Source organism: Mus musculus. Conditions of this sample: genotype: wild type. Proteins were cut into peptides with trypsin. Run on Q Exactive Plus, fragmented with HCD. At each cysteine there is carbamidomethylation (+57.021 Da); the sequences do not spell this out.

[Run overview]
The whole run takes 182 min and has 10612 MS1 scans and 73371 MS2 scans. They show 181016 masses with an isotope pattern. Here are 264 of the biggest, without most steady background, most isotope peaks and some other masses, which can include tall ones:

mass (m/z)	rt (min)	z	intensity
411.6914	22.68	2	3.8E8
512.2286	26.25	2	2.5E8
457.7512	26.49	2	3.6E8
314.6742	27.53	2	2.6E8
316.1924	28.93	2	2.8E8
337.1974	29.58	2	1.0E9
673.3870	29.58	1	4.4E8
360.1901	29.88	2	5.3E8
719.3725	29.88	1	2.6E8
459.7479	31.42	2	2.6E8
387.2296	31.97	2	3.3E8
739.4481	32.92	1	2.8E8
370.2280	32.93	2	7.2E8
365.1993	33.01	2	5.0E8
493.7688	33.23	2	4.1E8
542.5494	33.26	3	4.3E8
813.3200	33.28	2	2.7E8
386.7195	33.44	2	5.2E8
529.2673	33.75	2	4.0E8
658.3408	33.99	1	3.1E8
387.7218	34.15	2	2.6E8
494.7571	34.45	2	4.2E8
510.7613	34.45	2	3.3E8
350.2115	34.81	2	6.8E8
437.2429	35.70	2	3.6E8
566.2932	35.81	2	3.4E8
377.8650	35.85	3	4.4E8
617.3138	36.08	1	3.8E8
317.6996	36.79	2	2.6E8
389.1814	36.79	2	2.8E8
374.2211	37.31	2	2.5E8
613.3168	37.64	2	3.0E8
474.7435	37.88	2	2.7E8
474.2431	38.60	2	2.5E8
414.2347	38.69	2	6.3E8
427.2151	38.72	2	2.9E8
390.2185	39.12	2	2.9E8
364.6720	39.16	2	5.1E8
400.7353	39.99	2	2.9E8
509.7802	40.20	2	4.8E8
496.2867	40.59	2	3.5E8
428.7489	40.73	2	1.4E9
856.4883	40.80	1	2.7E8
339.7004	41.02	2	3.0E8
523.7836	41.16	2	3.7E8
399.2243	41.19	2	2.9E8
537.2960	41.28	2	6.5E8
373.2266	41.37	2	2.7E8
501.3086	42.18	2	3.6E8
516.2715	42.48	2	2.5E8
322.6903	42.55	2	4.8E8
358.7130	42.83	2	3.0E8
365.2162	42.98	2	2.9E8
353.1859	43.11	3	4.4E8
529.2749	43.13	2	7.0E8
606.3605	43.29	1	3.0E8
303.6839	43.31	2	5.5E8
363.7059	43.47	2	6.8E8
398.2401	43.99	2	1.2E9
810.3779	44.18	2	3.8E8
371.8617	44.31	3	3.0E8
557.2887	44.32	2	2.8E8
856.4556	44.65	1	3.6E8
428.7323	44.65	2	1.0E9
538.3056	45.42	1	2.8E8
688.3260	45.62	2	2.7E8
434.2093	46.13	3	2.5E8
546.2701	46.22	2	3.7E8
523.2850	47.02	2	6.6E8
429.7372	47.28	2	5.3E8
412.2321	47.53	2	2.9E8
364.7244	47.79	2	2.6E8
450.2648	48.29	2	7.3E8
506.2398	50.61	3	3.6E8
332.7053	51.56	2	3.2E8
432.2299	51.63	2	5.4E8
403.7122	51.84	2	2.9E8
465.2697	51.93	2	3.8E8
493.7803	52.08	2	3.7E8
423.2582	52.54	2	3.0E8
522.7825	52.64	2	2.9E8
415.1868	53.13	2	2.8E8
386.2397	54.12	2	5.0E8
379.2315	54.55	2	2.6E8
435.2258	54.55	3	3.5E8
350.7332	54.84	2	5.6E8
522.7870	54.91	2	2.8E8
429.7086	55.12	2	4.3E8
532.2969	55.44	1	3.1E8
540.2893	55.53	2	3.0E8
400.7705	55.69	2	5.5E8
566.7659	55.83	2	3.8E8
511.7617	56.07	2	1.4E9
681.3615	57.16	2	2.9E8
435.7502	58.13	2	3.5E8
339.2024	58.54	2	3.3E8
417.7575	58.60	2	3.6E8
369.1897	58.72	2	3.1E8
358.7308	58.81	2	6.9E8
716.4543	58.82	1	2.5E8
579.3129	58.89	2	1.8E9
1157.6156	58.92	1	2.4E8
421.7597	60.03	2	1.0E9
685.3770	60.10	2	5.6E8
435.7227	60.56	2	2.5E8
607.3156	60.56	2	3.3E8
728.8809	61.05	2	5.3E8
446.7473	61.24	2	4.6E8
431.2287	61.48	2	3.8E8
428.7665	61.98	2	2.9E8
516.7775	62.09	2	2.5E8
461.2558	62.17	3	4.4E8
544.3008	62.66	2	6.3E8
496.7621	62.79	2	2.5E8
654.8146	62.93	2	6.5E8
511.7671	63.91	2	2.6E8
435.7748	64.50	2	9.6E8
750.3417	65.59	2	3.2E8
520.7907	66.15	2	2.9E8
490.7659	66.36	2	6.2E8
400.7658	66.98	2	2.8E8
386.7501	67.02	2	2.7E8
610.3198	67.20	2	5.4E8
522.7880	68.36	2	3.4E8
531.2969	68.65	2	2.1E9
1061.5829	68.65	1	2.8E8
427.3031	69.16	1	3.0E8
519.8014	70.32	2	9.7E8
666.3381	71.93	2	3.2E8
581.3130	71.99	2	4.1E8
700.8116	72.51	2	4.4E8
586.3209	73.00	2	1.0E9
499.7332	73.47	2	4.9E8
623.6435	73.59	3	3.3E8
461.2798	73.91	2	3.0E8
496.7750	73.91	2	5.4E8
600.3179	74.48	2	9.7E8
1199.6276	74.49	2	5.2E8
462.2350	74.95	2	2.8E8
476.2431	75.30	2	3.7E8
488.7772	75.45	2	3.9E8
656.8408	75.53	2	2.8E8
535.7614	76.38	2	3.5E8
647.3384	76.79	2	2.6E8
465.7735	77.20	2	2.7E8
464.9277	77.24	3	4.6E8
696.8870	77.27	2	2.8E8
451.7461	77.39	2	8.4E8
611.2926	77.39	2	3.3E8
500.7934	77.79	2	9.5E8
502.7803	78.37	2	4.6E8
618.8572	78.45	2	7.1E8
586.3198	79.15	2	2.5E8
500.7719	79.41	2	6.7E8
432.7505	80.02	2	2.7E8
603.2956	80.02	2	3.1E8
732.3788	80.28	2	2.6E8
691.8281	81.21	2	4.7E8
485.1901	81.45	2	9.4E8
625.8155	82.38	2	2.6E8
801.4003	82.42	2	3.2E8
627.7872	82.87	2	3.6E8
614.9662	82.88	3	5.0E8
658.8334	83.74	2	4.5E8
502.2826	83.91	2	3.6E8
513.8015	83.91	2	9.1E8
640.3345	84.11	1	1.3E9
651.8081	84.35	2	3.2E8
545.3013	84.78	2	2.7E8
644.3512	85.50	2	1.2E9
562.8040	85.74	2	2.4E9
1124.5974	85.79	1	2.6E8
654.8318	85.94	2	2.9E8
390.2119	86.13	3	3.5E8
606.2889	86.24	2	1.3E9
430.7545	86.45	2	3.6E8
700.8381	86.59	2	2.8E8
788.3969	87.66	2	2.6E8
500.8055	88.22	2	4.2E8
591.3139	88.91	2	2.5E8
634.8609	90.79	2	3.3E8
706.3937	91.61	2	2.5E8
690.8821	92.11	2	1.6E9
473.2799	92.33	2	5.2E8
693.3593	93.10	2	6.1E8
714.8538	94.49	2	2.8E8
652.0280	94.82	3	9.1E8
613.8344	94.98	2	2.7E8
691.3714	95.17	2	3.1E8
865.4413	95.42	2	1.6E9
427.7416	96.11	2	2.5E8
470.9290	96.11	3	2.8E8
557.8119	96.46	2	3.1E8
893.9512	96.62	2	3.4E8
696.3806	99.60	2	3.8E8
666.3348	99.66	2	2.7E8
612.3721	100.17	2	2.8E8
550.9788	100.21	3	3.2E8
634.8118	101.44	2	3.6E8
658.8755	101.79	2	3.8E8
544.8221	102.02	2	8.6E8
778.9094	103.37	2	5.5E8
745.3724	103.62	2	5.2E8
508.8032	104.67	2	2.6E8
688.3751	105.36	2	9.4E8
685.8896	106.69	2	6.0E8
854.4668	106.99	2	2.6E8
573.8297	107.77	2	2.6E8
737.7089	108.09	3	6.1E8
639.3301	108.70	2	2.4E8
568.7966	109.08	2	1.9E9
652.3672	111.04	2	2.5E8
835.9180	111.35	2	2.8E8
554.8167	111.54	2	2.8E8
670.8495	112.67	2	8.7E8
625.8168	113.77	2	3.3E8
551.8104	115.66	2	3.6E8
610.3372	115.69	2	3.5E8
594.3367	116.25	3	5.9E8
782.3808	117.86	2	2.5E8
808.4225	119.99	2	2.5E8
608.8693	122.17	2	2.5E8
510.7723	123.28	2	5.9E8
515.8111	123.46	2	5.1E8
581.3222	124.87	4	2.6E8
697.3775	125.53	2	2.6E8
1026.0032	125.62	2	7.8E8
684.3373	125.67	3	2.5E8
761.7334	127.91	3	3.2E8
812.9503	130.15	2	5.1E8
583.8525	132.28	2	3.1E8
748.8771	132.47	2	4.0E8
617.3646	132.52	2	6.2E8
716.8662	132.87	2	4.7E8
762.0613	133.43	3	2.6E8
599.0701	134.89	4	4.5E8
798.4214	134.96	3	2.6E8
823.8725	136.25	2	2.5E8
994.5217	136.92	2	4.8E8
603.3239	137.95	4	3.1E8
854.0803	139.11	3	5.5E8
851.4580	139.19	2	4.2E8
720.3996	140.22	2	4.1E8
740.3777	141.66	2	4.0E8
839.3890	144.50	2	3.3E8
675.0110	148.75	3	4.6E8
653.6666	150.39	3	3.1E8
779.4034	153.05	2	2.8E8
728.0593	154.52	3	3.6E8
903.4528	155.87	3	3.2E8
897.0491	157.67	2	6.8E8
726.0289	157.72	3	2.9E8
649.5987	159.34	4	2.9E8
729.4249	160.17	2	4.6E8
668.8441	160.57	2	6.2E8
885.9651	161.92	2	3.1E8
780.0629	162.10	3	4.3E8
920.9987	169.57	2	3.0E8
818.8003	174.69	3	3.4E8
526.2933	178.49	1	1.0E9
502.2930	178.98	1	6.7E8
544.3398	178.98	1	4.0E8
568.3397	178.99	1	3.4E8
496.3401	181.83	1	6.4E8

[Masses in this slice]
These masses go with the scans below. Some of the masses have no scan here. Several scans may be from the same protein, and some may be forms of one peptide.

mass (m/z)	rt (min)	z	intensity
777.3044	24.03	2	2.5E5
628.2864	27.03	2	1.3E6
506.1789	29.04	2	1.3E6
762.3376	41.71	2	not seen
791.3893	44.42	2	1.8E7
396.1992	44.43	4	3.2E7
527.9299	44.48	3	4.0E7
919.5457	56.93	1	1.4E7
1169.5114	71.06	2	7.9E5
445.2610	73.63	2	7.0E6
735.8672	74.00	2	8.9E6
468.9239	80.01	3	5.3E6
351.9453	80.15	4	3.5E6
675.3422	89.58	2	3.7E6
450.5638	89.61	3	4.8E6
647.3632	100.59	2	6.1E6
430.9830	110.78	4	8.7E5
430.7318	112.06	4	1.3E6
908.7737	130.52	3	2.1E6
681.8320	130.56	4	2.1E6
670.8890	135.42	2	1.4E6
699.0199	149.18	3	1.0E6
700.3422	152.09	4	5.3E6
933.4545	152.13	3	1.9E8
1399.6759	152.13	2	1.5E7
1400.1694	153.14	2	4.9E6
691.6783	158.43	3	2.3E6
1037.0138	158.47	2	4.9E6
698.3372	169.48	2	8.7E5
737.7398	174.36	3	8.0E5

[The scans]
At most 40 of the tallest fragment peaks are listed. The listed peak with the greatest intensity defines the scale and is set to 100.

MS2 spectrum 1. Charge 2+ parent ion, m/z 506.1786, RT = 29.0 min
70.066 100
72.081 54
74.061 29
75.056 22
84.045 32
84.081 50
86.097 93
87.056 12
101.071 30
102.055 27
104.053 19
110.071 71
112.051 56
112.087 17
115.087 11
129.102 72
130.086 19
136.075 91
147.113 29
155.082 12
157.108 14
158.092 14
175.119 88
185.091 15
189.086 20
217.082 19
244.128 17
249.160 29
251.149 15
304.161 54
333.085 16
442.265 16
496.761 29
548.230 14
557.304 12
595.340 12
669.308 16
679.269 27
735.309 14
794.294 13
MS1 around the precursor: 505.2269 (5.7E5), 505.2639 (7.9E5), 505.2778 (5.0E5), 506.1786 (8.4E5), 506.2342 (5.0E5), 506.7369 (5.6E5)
Call: unassigned

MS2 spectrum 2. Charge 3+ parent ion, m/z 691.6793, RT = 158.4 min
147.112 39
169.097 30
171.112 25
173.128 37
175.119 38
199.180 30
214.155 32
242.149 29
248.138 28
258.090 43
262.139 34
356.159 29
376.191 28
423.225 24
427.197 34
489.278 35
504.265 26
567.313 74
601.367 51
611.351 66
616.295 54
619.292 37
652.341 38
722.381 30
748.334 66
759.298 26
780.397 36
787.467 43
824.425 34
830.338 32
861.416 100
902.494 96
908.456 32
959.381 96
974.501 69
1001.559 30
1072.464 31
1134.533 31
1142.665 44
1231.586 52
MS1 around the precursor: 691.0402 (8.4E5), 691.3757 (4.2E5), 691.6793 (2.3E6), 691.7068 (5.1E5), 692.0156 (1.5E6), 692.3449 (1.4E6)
Call: QFPALGLDPCLLEDELDK 0.99
Fragment ions:
147.11	y(1)
242.15	internal-ALG
248.14	a(2)
262.14	y(2)
356.16	b(3)-NH3
427.20	b(4)-NH3
504.27	y(4)
567.31	internal-PALGLD
616.30	y(10)++
619.29	y(5)
748.33	y(6)
824.43	b(8)-H2O
861.42	y(7)
974.50	y(8)
1134.53	y(9)
1231.59	y(10)

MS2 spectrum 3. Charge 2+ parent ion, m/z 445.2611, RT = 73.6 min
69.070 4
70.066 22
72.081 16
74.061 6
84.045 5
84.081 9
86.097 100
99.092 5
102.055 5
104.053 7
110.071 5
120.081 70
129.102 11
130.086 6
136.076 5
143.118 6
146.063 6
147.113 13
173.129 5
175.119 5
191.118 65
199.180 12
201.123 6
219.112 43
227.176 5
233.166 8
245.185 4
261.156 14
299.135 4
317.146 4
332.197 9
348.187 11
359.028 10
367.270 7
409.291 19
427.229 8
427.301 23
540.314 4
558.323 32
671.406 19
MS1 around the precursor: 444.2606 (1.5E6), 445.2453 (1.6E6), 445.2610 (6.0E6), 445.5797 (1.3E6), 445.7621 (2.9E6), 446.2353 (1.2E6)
Call: AFILPSGGK 0.99
Fragment ions:
70.07	imm. P
84.08	imm. K-NH3
86.10	imm. L/I
120.08	imm. F
129.10	y(1)-H2O
130.09	y(1)-NH3
147.11	y(1)
191.12	a(2)
199.18	internal-IL-CO
219.11	b(2)
227.18	internal-IL
261.16	y(3)
299.14	internal-PSGG
332.20	b(3)
348.19	y(4)
427.23	y(5)-H2O
540.31	y(6)-H2O
558.32	y(6)
671.41	y(7)

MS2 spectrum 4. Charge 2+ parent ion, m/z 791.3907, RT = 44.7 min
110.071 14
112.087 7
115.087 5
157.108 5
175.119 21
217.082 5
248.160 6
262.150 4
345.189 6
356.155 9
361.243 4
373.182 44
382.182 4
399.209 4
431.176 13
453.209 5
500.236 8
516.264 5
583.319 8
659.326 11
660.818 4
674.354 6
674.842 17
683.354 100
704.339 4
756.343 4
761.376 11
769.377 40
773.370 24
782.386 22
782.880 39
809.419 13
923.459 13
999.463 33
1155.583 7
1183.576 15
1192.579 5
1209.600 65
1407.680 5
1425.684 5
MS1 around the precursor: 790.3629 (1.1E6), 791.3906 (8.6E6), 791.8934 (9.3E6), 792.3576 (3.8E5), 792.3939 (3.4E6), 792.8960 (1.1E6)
Call: TDRPLPENPYHSR 0.99
Fragment ions:
110.07	imm. H
112.09	imm. R-NH3
157.11	y(1)-H2O
175.12	y(1)
217.08	b(2)
262.15	y(2)
345.19	a(3)
356.16	b(3)-NH3
373.18	b(3)
382.18	y(3)-NH3
399.21	y(3)
453.21	b(4)-NH3
500.24	y(8)++
583.32	b(5)
659.33	y(5)
660.82	b(11)++
674.35	y(11)-H2O++
674.84	y(11)-NH3++
683.35	y(11)++
704.34	b(12)++
756.34	y(6)-NH3
773.37	y(6)
782.39	prec-H2O++
782.88	prec-NH3++
809.42	b(7)
923.46	b(8)
999.46	y(8)
1155.58	a(10)
1183.58	b(10)
1192.58	y(10)-NH3
1209.60	y(10)

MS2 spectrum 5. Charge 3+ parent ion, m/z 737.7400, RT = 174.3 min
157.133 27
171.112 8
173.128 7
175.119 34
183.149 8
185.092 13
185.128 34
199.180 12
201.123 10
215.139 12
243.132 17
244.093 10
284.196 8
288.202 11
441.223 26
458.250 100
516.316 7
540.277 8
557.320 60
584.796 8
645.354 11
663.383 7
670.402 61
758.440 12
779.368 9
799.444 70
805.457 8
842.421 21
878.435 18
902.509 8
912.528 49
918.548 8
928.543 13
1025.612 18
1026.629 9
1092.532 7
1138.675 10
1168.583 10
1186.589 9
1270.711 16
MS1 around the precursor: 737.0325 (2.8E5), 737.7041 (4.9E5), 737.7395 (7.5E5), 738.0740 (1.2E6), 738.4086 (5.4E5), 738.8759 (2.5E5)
Call: ALVDSLNEVSSALLELVPWR 0.99
Fragment ions:
157.13	a(2)
173.13	internal-SL-CO
175.12	y(1)
185.13	b(2)
201.12	internal-SL
215.14	internal-LE-CO
243.13	internal-LE
244.09	internal-NE
284.20	b(3)
441.22	y(3)-NH3
458.25	y(3)
557.32	y(4)
670.40	y(5)
799.44	y(6)
842.42	b(8)
912.53	y(7)
1025.61	y(8)
1168.58	b(12)-H2O
1186.59	b(12)
1270.71	y(11)
Another precursor seems to contribute: LGEHNIDVLEGNEQFINAAK, charge 3, m/z 737.71; its peaks: b(2) 171.11, y(5) 516.32, y(6) 663.38, b(7) 779.37, b(8) 878.44

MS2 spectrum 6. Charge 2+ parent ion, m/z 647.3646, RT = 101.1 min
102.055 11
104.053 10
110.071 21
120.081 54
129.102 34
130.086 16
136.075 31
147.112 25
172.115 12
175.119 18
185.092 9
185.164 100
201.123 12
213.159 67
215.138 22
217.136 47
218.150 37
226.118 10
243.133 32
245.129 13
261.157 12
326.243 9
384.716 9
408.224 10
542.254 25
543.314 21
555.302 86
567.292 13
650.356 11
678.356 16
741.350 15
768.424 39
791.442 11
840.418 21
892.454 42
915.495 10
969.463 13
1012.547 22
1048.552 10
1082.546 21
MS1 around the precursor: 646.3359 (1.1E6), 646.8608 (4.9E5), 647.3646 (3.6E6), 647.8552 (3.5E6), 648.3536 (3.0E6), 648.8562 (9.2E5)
Call: IAPPFPQPLDAK 0.99
Fragment ions:
120.08	imm. F
129.10	y(1)-H2O
130.09	y(1)-NH3
147.11	y(1)
201.12	y(2)-NH3
218.15	y(2)
384.72	y(7)++
543.31	y(5)
555.30	y(10)++
567.29	internal-PPFPQ
768.42	y(7)
915.50	y(8)
1012.55	y(9)

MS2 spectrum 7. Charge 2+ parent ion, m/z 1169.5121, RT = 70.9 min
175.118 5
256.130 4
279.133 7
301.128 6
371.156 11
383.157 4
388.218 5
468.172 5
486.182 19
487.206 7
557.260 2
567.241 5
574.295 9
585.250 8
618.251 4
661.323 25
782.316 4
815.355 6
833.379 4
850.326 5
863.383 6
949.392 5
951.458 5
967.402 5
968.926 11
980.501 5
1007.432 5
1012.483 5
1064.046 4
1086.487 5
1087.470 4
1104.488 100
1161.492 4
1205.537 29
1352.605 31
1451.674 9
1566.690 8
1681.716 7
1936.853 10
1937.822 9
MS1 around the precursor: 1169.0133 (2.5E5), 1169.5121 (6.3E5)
Call: EPSSPGTDDVFTPGSSDSPSSQR via the M+1 peak 0.99
Fragment ions:
175.12	y(1)
256.13	internal-PGT
371.16	internal-PGTD
383.16	b(4)-H2O
486.18	internal-PGTDD
574.30	y(5)
585.25	internal-PGTDDV
661.32	y(6)
863.38	y(8)
967.40	b(10)-H2O
968.93	y(19)++
1007.43	y(10)
1086.49	y(11)-H2O
1087.47	y(11)-NH3
1104.49	y(11)
1205.54	y(12)
1352.61	y(13)
1451.67	y(14)
1566.69	y(15)
1681.72	y(16)
1936.85	y(19)

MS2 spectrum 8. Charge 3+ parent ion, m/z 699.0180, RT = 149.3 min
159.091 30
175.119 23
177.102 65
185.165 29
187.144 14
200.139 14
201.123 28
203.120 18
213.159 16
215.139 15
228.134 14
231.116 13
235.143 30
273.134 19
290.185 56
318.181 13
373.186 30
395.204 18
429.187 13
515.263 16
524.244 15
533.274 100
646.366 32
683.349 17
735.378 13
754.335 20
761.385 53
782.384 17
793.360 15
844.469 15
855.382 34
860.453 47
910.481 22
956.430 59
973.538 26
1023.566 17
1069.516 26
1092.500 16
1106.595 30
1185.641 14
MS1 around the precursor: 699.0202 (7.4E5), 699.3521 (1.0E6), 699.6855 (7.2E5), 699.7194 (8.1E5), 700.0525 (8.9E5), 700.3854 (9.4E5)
Call: NWQVTAVNILTTTEEGYR 0.90
Fragment ions:
159.09	imm. W
175.12	y(1)
273.13	a(2)
395.20	y(3)
429.19	b(3)
515.26	internal-WQVT
524.24	y(4)
754.34	y(6)
782.38	b(7)-NH3
855.38	y(7)
956.43	y(8)
1069.52	y(9)

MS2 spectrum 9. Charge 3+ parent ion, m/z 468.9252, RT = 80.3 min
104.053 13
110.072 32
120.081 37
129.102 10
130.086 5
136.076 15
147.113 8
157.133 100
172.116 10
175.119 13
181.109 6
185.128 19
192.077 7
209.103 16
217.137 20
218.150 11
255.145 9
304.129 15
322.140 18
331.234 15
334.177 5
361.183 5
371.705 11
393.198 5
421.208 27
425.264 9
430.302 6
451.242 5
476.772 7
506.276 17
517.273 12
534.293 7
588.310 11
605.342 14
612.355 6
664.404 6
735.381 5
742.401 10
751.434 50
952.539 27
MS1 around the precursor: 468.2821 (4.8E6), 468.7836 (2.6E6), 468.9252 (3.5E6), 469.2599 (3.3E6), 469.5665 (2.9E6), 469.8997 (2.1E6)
Call: MLAHPLHVISMR 0.99
Fragment ions:
104.05	imm. M
110.07	imm. H
175.12	y(1)
217.14	a(2)
371.71	y(6)++
476.77	y(8)++
506.28	y(4)
605.34	y(5)
742.40	y(6)
952.54	y(8)

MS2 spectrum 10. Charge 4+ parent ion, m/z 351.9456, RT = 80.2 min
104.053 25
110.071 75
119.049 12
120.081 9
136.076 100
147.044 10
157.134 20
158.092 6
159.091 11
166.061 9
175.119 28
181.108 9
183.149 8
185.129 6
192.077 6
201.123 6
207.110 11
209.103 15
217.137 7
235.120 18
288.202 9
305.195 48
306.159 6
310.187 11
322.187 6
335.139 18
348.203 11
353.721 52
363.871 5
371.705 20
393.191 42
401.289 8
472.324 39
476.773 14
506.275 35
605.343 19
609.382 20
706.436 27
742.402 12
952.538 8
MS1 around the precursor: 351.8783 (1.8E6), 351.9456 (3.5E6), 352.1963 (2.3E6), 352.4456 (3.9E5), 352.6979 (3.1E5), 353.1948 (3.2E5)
The same neutral mass as scan 9, at another charge and at about the same time. Recurring here: that scan's y(1), y(4), y(5), y(6), y(6)++, y(8) and y(8)++.
Call: MLAHPLHVISMR 0.99
Fragment ions:
104.05	imm. M
110.07	imm. H
158.09	y(1)-NH3
175.12	y(1)
217.14	a(2)
306.16	y(2)
322.19	internal-LAH
348.20	internal-HPL
363.87	y(9)+++
371.71	y(6)++
393.19	y(3)
476.77	y(8)++
506.28	y(4)
605.34	y(5)
742.40	y(6)
952.54	y(8)

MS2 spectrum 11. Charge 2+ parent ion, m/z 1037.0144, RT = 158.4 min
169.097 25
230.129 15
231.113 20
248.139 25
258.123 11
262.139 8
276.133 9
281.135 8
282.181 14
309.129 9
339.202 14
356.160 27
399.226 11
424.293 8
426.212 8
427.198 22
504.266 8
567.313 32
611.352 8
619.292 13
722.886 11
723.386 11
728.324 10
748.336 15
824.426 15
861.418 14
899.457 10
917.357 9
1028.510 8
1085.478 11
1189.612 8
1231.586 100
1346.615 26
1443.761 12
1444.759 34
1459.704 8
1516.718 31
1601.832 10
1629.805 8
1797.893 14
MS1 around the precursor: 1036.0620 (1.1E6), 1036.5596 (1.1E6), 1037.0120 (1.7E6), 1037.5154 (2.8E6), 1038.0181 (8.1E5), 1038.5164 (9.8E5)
The same neutral mass as scan 2, in a different charge state and at about the same time. Shared peaks include scan 2's y(2), y(4), y(5), y(6), y(7) and y(10).
Call: QFPALGLDPCLLEDELDK 0.99
Fragment ions:
169.10	internal-PA
248.14	a(2)
258.12	b(2)-H2O
262.14	y(2)
276.13	b(2)
282.18	internal-PAL
339.20	internal-PALG
356.16	b(3)-NH3
399.23	internal-LGLD
426.21	b(4)-H2O
427.20	b(4)-NH3
504.27	y(4)
567.31	internal-PALGLD
619.29	y(5)
728.32	internal-PCLLED
748.34	y(6)
824.43	b(8)-H2O
861.42	y(7)
899.46	y(16)++
1231.59	y(10)
1346.62	y(11)
1459.70	y(12)
1516.72	y(13)
1629.81	y(14)
1797.89	y(16)

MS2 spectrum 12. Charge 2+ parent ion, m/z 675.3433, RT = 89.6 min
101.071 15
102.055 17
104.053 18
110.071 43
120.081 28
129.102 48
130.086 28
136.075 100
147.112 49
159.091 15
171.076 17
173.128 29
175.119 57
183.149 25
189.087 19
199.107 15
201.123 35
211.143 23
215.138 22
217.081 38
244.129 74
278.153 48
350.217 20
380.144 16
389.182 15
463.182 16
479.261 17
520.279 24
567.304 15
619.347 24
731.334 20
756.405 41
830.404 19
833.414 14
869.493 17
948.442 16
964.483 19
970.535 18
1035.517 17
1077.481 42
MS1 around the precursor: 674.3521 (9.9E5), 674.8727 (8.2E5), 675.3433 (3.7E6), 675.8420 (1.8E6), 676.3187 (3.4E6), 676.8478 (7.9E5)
Call: TN(deam)YTLHVIEMK 0.99
Fragment ions:
102.06	imm. E
104.05	imm. M
110.07	imm. H
129.10	y(1)-H2O
130.09	y(1)-NH3
136.08	imm. Y
147.11	y(1)
189.09	a(2)
215.14	internal-TL
217.08	b(2)
278.15	y(2)
350.22	internal-LHV
380.14	b(3)
389.18	y(3)-H2O
463.18	b(4)-H2O
479.26	internal-HVIE
520.28	y(4)
567.30	y(9)++
619.35	y(5)
731.33	b(6)
756.41	y(6)
830.40	b(7)
869.49	y(7)
970.54	y(8)

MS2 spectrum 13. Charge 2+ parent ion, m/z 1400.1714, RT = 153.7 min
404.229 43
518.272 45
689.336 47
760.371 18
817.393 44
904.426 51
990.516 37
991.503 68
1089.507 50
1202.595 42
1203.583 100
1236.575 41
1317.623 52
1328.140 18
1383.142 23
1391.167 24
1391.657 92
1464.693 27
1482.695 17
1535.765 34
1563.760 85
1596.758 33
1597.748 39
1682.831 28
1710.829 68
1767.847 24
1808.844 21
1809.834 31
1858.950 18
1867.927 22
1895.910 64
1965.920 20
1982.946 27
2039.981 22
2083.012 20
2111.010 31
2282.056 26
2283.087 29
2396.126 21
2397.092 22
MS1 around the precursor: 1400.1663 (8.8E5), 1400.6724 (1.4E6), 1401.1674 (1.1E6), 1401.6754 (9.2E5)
Call: SGPFGQIFRPDN(deam)FVFGQSGAGNNWAK 0.75 or SGPFGQ(deam)IFRPDNFVFGQSGAGNNWAK 0.15
Fragment ions, taking the likeliest candidate:
404.23	y(3)
518.27	y(4)
689.34	y(6)
760.37	y(7)
817.39	y(8)
904.43	y(9)
990.52	b(9)
1089.51	y(11)
1202.60	b(11)
1236.58	y(12)
1317.62	b(12)
1328.14	y(24)++
1391.17	prec-H2O++
1391.66	prec-NH3++
1464.69	b(13)
1535.77	a(14)
1563.76	b(14)
1597.75	y(15)
1682.83	a(15)
1710.83	b(15)
1767.85	b(16)
1809.83	y(17)
1895.91	b(17)
1965.92	y(18)
1982.95	b(18)
2083.01	a(20)
2111.01	b(20)
2282.06	b(22)
2396.13	b(23)

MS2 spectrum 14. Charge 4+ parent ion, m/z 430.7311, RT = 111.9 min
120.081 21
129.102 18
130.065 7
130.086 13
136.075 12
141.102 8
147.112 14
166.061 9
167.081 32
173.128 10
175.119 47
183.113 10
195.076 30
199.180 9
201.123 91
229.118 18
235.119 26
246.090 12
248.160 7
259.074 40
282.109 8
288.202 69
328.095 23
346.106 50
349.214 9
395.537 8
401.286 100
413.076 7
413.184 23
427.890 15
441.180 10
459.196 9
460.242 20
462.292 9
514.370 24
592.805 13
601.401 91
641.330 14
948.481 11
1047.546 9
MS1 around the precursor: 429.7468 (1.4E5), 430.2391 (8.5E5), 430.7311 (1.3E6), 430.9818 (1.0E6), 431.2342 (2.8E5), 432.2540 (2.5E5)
Call: DLIPPHVN(deam)FSHLTTK 0.95
Fragment ions:
120.08	imm. F
129.10	y(1)-H2O
130.09	y(1)-NH3
147.11	y(1)
201.12	a(2)
229.12	b(2)
248.16	y(2)
395.54	y(10)+++
427.89	y(11)+++
460.24	y(12)+++
462.29	y(4)
592.81	y(10)++
641.33	y(11)++
948.48	y(8)
1047.55	y(9)

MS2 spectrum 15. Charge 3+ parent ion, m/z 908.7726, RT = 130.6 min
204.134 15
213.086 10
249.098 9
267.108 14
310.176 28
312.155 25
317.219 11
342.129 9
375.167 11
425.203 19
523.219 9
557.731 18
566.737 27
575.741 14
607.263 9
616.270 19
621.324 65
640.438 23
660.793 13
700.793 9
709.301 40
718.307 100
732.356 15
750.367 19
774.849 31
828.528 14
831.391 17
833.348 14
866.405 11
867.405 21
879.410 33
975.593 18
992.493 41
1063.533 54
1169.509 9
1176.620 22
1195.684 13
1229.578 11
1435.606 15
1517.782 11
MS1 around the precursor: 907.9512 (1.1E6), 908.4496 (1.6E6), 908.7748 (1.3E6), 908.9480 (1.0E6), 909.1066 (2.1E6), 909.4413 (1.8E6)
Call: EHSNEHVTESVADLLALEEPVDYK 0.99
Fragment ions:
249.10	b(2)-H2O
267.11	b(2)
310.18	y(2)
312.16	internal-PVD
425.20	y(3)
523.22	b(9)-H2O++
566.74	b(10)-H2O++
575.74	b(10)++
616.27	b(11)-H2O++
621.32	y(5)
660.79	b(12)++
709.30	b(13)-H2O++
718.31	b(13)++
732.36	y(6)-H2O
750.37	y(6)
774.85	b(14)++
831.39	b(15)++
833.35	b(7)
879.41	y(7)
992.49	y(8)
1063.53	y(9)
1176.62	y(10)
1435.61	b(13)

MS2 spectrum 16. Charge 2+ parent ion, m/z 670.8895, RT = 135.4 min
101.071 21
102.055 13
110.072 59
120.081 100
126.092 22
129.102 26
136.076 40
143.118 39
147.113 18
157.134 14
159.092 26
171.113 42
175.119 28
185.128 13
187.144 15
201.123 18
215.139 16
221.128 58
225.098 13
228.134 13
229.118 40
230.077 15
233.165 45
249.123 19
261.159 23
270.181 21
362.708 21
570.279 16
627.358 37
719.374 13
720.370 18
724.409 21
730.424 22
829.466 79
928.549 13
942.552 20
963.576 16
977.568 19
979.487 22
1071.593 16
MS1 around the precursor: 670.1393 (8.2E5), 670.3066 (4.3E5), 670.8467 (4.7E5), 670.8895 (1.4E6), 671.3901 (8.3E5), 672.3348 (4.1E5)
Call: GIVELPTLEELK 0.85 or anything else 0.15
Fragment ions:
102.06	imm. E
129.10	y(1)-H2O
143.12	a(2)
147.11	y(1)
171.11	b(2)
270.18	b(3)
570.28	internal-PTLEE
829.47	y(7)
942.55	y(8)
1071.59	y(9)

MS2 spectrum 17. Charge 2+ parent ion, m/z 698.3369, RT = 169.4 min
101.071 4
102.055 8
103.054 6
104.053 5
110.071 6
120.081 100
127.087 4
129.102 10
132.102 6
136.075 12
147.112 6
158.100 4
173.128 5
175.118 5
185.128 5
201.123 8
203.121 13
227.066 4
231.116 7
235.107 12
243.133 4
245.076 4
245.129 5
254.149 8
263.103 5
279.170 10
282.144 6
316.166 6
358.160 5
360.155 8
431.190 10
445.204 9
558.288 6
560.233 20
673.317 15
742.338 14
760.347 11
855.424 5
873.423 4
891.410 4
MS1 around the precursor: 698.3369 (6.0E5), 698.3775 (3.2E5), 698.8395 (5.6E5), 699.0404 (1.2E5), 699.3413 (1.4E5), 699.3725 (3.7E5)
Call: DPFAELSLEDFL 0.99
Fragment ions:
102.06	imm. E
120.08	imm. F
132.10	y(1)
173.13	internal-LS-CO
201.12	internal-LS
227.07	internal-ED-H2O
235.11	internal-DF-CO
243.13	internal-EL
245.08	internal-ED
245.13	internal-PF
263.10	internal-DF
279.17	y(2)
316.17	internal-PFA
358.16	internal-LED
360.16	b(3)
431.19	b(4)
445.20	internal-PFAE
558.29	internal-PFAEL
560.23	b(5)
673.32	b(6)
742.34	b(7)-H2O
760.35	b(7)
855.42	b(8)-H2O
873.42	b(8)

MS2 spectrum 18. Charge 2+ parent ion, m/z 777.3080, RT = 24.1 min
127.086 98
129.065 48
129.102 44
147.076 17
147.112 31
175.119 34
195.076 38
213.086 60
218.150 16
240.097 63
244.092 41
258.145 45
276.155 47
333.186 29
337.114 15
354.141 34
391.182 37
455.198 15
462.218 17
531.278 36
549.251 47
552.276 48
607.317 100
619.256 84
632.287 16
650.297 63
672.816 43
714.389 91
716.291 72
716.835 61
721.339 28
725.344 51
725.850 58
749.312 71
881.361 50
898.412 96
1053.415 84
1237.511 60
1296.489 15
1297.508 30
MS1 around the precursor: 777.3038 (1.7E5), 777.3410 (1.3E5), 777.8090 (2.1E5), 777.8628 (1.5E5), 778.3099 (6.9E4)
Call: EQNEGDCATSAN(deam)EK 0.99
Fragment ions:
129.10	y(1)-H2O
147.11	y(1)
240.10	b(2)-H2O
258.15	y(2)-H2O
276.16	y(2)
354.14	b(3)-H2O
391.18	y(3)
462.22	y(4)
549.25	y(5)
632.29	y(6)-H2O
650.30	y(6)
721.34	y(7)
881.36	y(8)
1053.42	y(10)
1296.49	y(12)

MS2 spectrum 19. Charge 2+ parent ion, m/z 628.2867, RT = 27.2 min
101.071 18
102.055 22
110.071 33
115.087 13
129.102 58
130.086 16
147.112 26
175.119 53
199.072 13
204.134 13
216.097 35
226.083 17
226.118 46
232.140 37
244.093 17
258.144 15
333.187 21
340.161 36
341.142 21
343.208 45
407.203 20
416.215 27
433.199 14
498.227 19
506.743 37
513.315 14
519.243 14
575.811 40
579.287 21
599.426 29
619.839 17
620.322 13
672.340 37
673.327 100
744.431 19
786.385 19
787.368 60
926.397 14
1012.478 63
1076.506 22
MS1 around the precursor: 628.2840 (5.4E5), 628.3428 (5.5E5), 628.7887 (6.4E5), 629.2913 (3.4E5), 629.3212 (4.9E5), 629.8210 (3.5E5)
Call: NEPQNPGAN(deam)SAR 0.60 or NEPQN(deam)PGANSAR 0.30 or NEPQ(deam)NPGANSAR 0.05
Fragment ions, taking the likeliest candidate:
101.07	imm. Q
102.06	imm. E
175.12	y(1)
216.10	a(2)
226.08	b(2)-H2O
226.12	internal-PGA
244.09	b(2)
333.19	y(3)
340.16	internal-PQN
341.14	b(3)
498.23	y(10)-NH3++
506.74	y(10)++
673.33	y(7)
787.37	y(8)
1012.48	y(10)

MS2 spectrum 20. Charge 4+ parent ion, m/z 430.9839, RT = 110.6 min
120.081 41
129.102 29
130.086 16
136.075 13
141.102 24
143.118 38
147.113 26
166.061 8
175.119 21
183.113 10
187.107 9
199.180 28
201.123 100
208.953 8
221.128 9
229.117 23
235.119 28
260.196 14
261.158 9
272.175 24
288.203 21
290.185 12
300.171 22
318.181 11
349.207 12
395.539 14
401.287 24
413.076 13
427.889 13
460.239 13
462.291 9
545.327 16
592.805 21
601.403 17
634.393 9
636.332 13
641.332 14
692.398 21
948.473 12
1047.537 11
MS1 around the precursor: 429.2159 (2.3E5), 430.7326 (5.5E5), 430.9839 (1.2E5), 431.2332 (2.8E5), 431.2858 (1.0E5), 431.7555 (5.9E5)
Call: DLIPPHVN(deam)FSHLTTK via the M+1 peak 0.60 or anything else 0.40
Fragment ions:
120.08	imm. F
129.10	y(1)-H2O
130.09	y(1)-NH3
147.11	y(1)
201.12	a(2)
229.12	b(2)
235.12	internal-PH
349.21	y(3)
395.54	y(10)+++
427.89	y(11)+++
460.24	y(12)+++
462.29	y(4)
592.81	y(10)++
641.33	y(11)++
948.47	y(8)
1047.54	y(9)

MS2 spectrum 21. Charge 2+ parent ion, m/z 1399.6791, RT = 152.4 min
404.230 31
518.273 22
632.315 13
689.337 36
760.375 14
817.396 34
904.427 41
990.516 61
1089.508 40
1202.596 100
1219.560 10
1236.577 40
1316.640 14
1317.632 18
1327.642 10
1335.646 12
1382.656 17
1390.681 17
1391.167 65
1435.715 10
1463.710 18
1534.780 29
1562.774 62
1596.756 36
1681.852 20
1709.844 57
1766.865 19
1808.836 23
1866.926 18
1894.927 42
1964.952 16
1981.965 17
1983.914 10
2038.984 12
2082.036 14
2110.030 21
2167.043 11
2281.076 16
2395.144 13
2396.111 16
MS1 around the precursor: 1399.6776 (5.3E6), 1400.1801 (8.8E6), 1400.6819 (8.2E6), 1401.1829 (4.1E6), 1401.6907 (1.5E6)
Call: SGPFGQIFRPDNFVFGQSGAGNNWAK 0.99
Fragment ions:
404.23	y(3)
518.27	y(4)
632.32	y(5)
689.34	y(6)
760.38	y(7)
817.40	y(8)
904.43	y(9)
990.52	b(9)
1089.51	y(11)
1202.60	b(11)
1219.56	y(12)-NH3
1236.58	y(12)
1316.64	b(12)
1317.63	y(13)-H2O
1327.64	y(24)++
1335.65	y(13)
1390.68	prec-H2O++
1391.17	prec-NH3++
1435.72	a(13)
1463.71	b(13)
1534.78	a(14)
1562.77	b(14)
1596.76	y(15)
1681.85	a(15)
1709.84	b(15)
1766.87	b(16)
1808.84	y(17)
1866.93	a(17)
1894.93	b(17)
1964.95	y(18)
1981.97	b(18)
2038.98	b(19)
2110.03	b(20)
2167.04	b(21)
2281.08	b(22)
2395.14	b(23)

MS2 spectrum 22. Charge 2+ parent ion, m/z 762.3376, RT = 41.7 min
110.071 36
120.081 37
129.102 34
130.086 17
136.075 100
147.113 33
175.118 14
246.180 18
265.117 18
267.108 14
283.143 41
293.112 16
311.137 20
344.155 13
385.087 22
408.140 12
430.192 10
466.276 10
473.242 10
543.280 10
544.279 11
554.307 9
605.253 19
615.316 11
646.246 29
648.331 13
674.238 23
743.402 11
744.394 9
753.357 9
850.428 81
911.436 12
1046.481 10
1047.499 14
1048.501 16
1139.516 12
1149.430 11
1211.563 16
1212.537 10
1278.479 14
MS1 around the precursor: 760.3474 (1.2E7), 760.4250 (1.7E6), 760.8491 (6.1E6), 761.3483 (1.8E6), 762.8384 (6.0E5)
Call: YEDEHPSYQEVK 0.99
Fragment ions:
110.07	imm. H
129.10	y(1)-H2O
130.09	y(1)-NH3
136.08	imm. Y
147.11	y(1)
246.18	y(2)
265.12	a(2)
267.11	internal-EH
293.11	b(2)
408.14	b(3)
605.25	internal-PSYQE
646.25	a(5)
648.33	y(5)-H2O
674.24	b(5)
850.43	y(7)
1149.43	b(9)
1278.48	b(10)

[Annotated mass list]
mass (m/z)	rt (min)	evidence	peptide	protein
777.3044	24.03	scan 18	EQNEGDCATSAN(deam)EK	Mrpl10
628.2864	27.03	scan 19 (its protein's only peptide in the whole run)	NEPQNPGAN(deam)SAR (site uncertain)	Rab5a (rests on one peptide)
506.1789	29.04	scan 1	unknown	-
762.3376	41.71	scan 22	YEDEHPSYQEVK	Lrrc7
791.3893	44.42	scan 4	TDRPLPENPYHSR	Ndufa8
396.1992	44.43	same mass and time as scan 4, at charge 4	TDRPLPENPYHSR	Ndufa8
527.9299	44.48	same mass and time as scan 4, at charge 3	TDRPLPENPYHSR	Ndufa8
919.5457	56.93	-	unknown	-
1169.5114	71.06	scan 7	EPSSPGTDDVFTPGSSDSPSSQR via the M+1 peak	Slc9a1
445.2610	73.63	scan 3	AFILPSGGK	Mmab
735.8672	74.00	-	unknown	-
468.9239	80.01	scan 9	MLAHPLHVISMR	Mtch1
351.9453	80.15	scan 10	MLAHPLHVISMR	Mtch1
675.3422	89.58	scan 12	TN(deam)YTLHVIEMK	Gria1
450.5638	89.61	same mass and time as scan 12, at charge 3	TN(deam)YTLHVIEMK	Gria1
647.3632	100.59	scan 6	IAPPFPQPLDAK	Lrrc7
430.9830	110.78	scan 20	DLIPPHVN(deam)FSHLTTK via the M+1 peak (uncertain)	Slc6a17, if the peptide is right
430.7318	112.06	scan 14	DLIPPHVN(deam)FSHLTTK	Slc6a17
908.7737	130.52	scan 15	EHSNEHVTESVADLLALEEPVDYK	Slc6a17
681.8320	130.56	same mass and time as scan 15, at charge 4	EHSNEHVTESVADLLALEEPVDYK	Slc6a17
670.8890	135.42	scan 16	GIVELPTLEELK	Ndufa8
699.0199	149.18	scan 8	NWQVTAVNILTTTEEGYR	Gria1
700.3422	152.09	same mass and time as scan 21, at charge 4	SGPFGQIFRPDNFVFGQSGAGNNWAK	Tubb4b (or a close relative)
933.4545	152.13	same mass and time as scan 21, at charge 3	SGPFGQIFRPDNFVFGQSGAGNNWAK	Tubb4b (or a close relative)
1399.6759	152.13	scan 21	SGPFGQIFRPDNFVFGQSGAGNNWAK	Tubb4b (or a close relative)
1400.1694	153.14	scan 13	SGPFGQIFRPDN(deam)FVFGQSGAGNNWAK (site uncertain)	Tubb4b (or a close relative)
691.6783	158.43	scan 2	QFPALGLDPCLLEDELDK	Slc6a17
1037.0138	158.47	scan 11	QFPALGLDPCLLEDELDK	Slc6a17
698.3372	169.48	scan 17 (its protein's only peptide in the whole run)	DPFAELSLEDFL	Picalm (rests on one peptide)
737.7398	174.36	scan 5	ALVDSLNEVSSALLELVPWR	Dst

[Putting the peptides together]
- Scans 2, 11, 14 and 15: 3 peptides of Sodium-dependent neutral amino acid transporter SLC6A17 (Slc6a17, Q8BJI1). These scans cover residues 11-34, 386-400 and 416-433 of its 727 residues. Scan 20 may belong here too.
- Scans 4 and 16: 2 peptides of NADH dehydrogenase [ubiquinone] 1 alpha subcomplex subunit 8 (Ndufa8, Q9DCJ5). These scans cover residues 3-14 and 133-145 of its 172 residues.
- Scans 6 and 22: 2 peptides of Leucine-rich repeat-containing protein 7 (Lrrc7, Q80TE7). These scans cover residues 726-737 and 1172-1183 of its 1490 residues.
- Scans 8 and 12: 2 peptides of Glutamate receptor 1 (Gria1, P23818). These scans cover residues 169-186 and 362-372 of its 907 residues.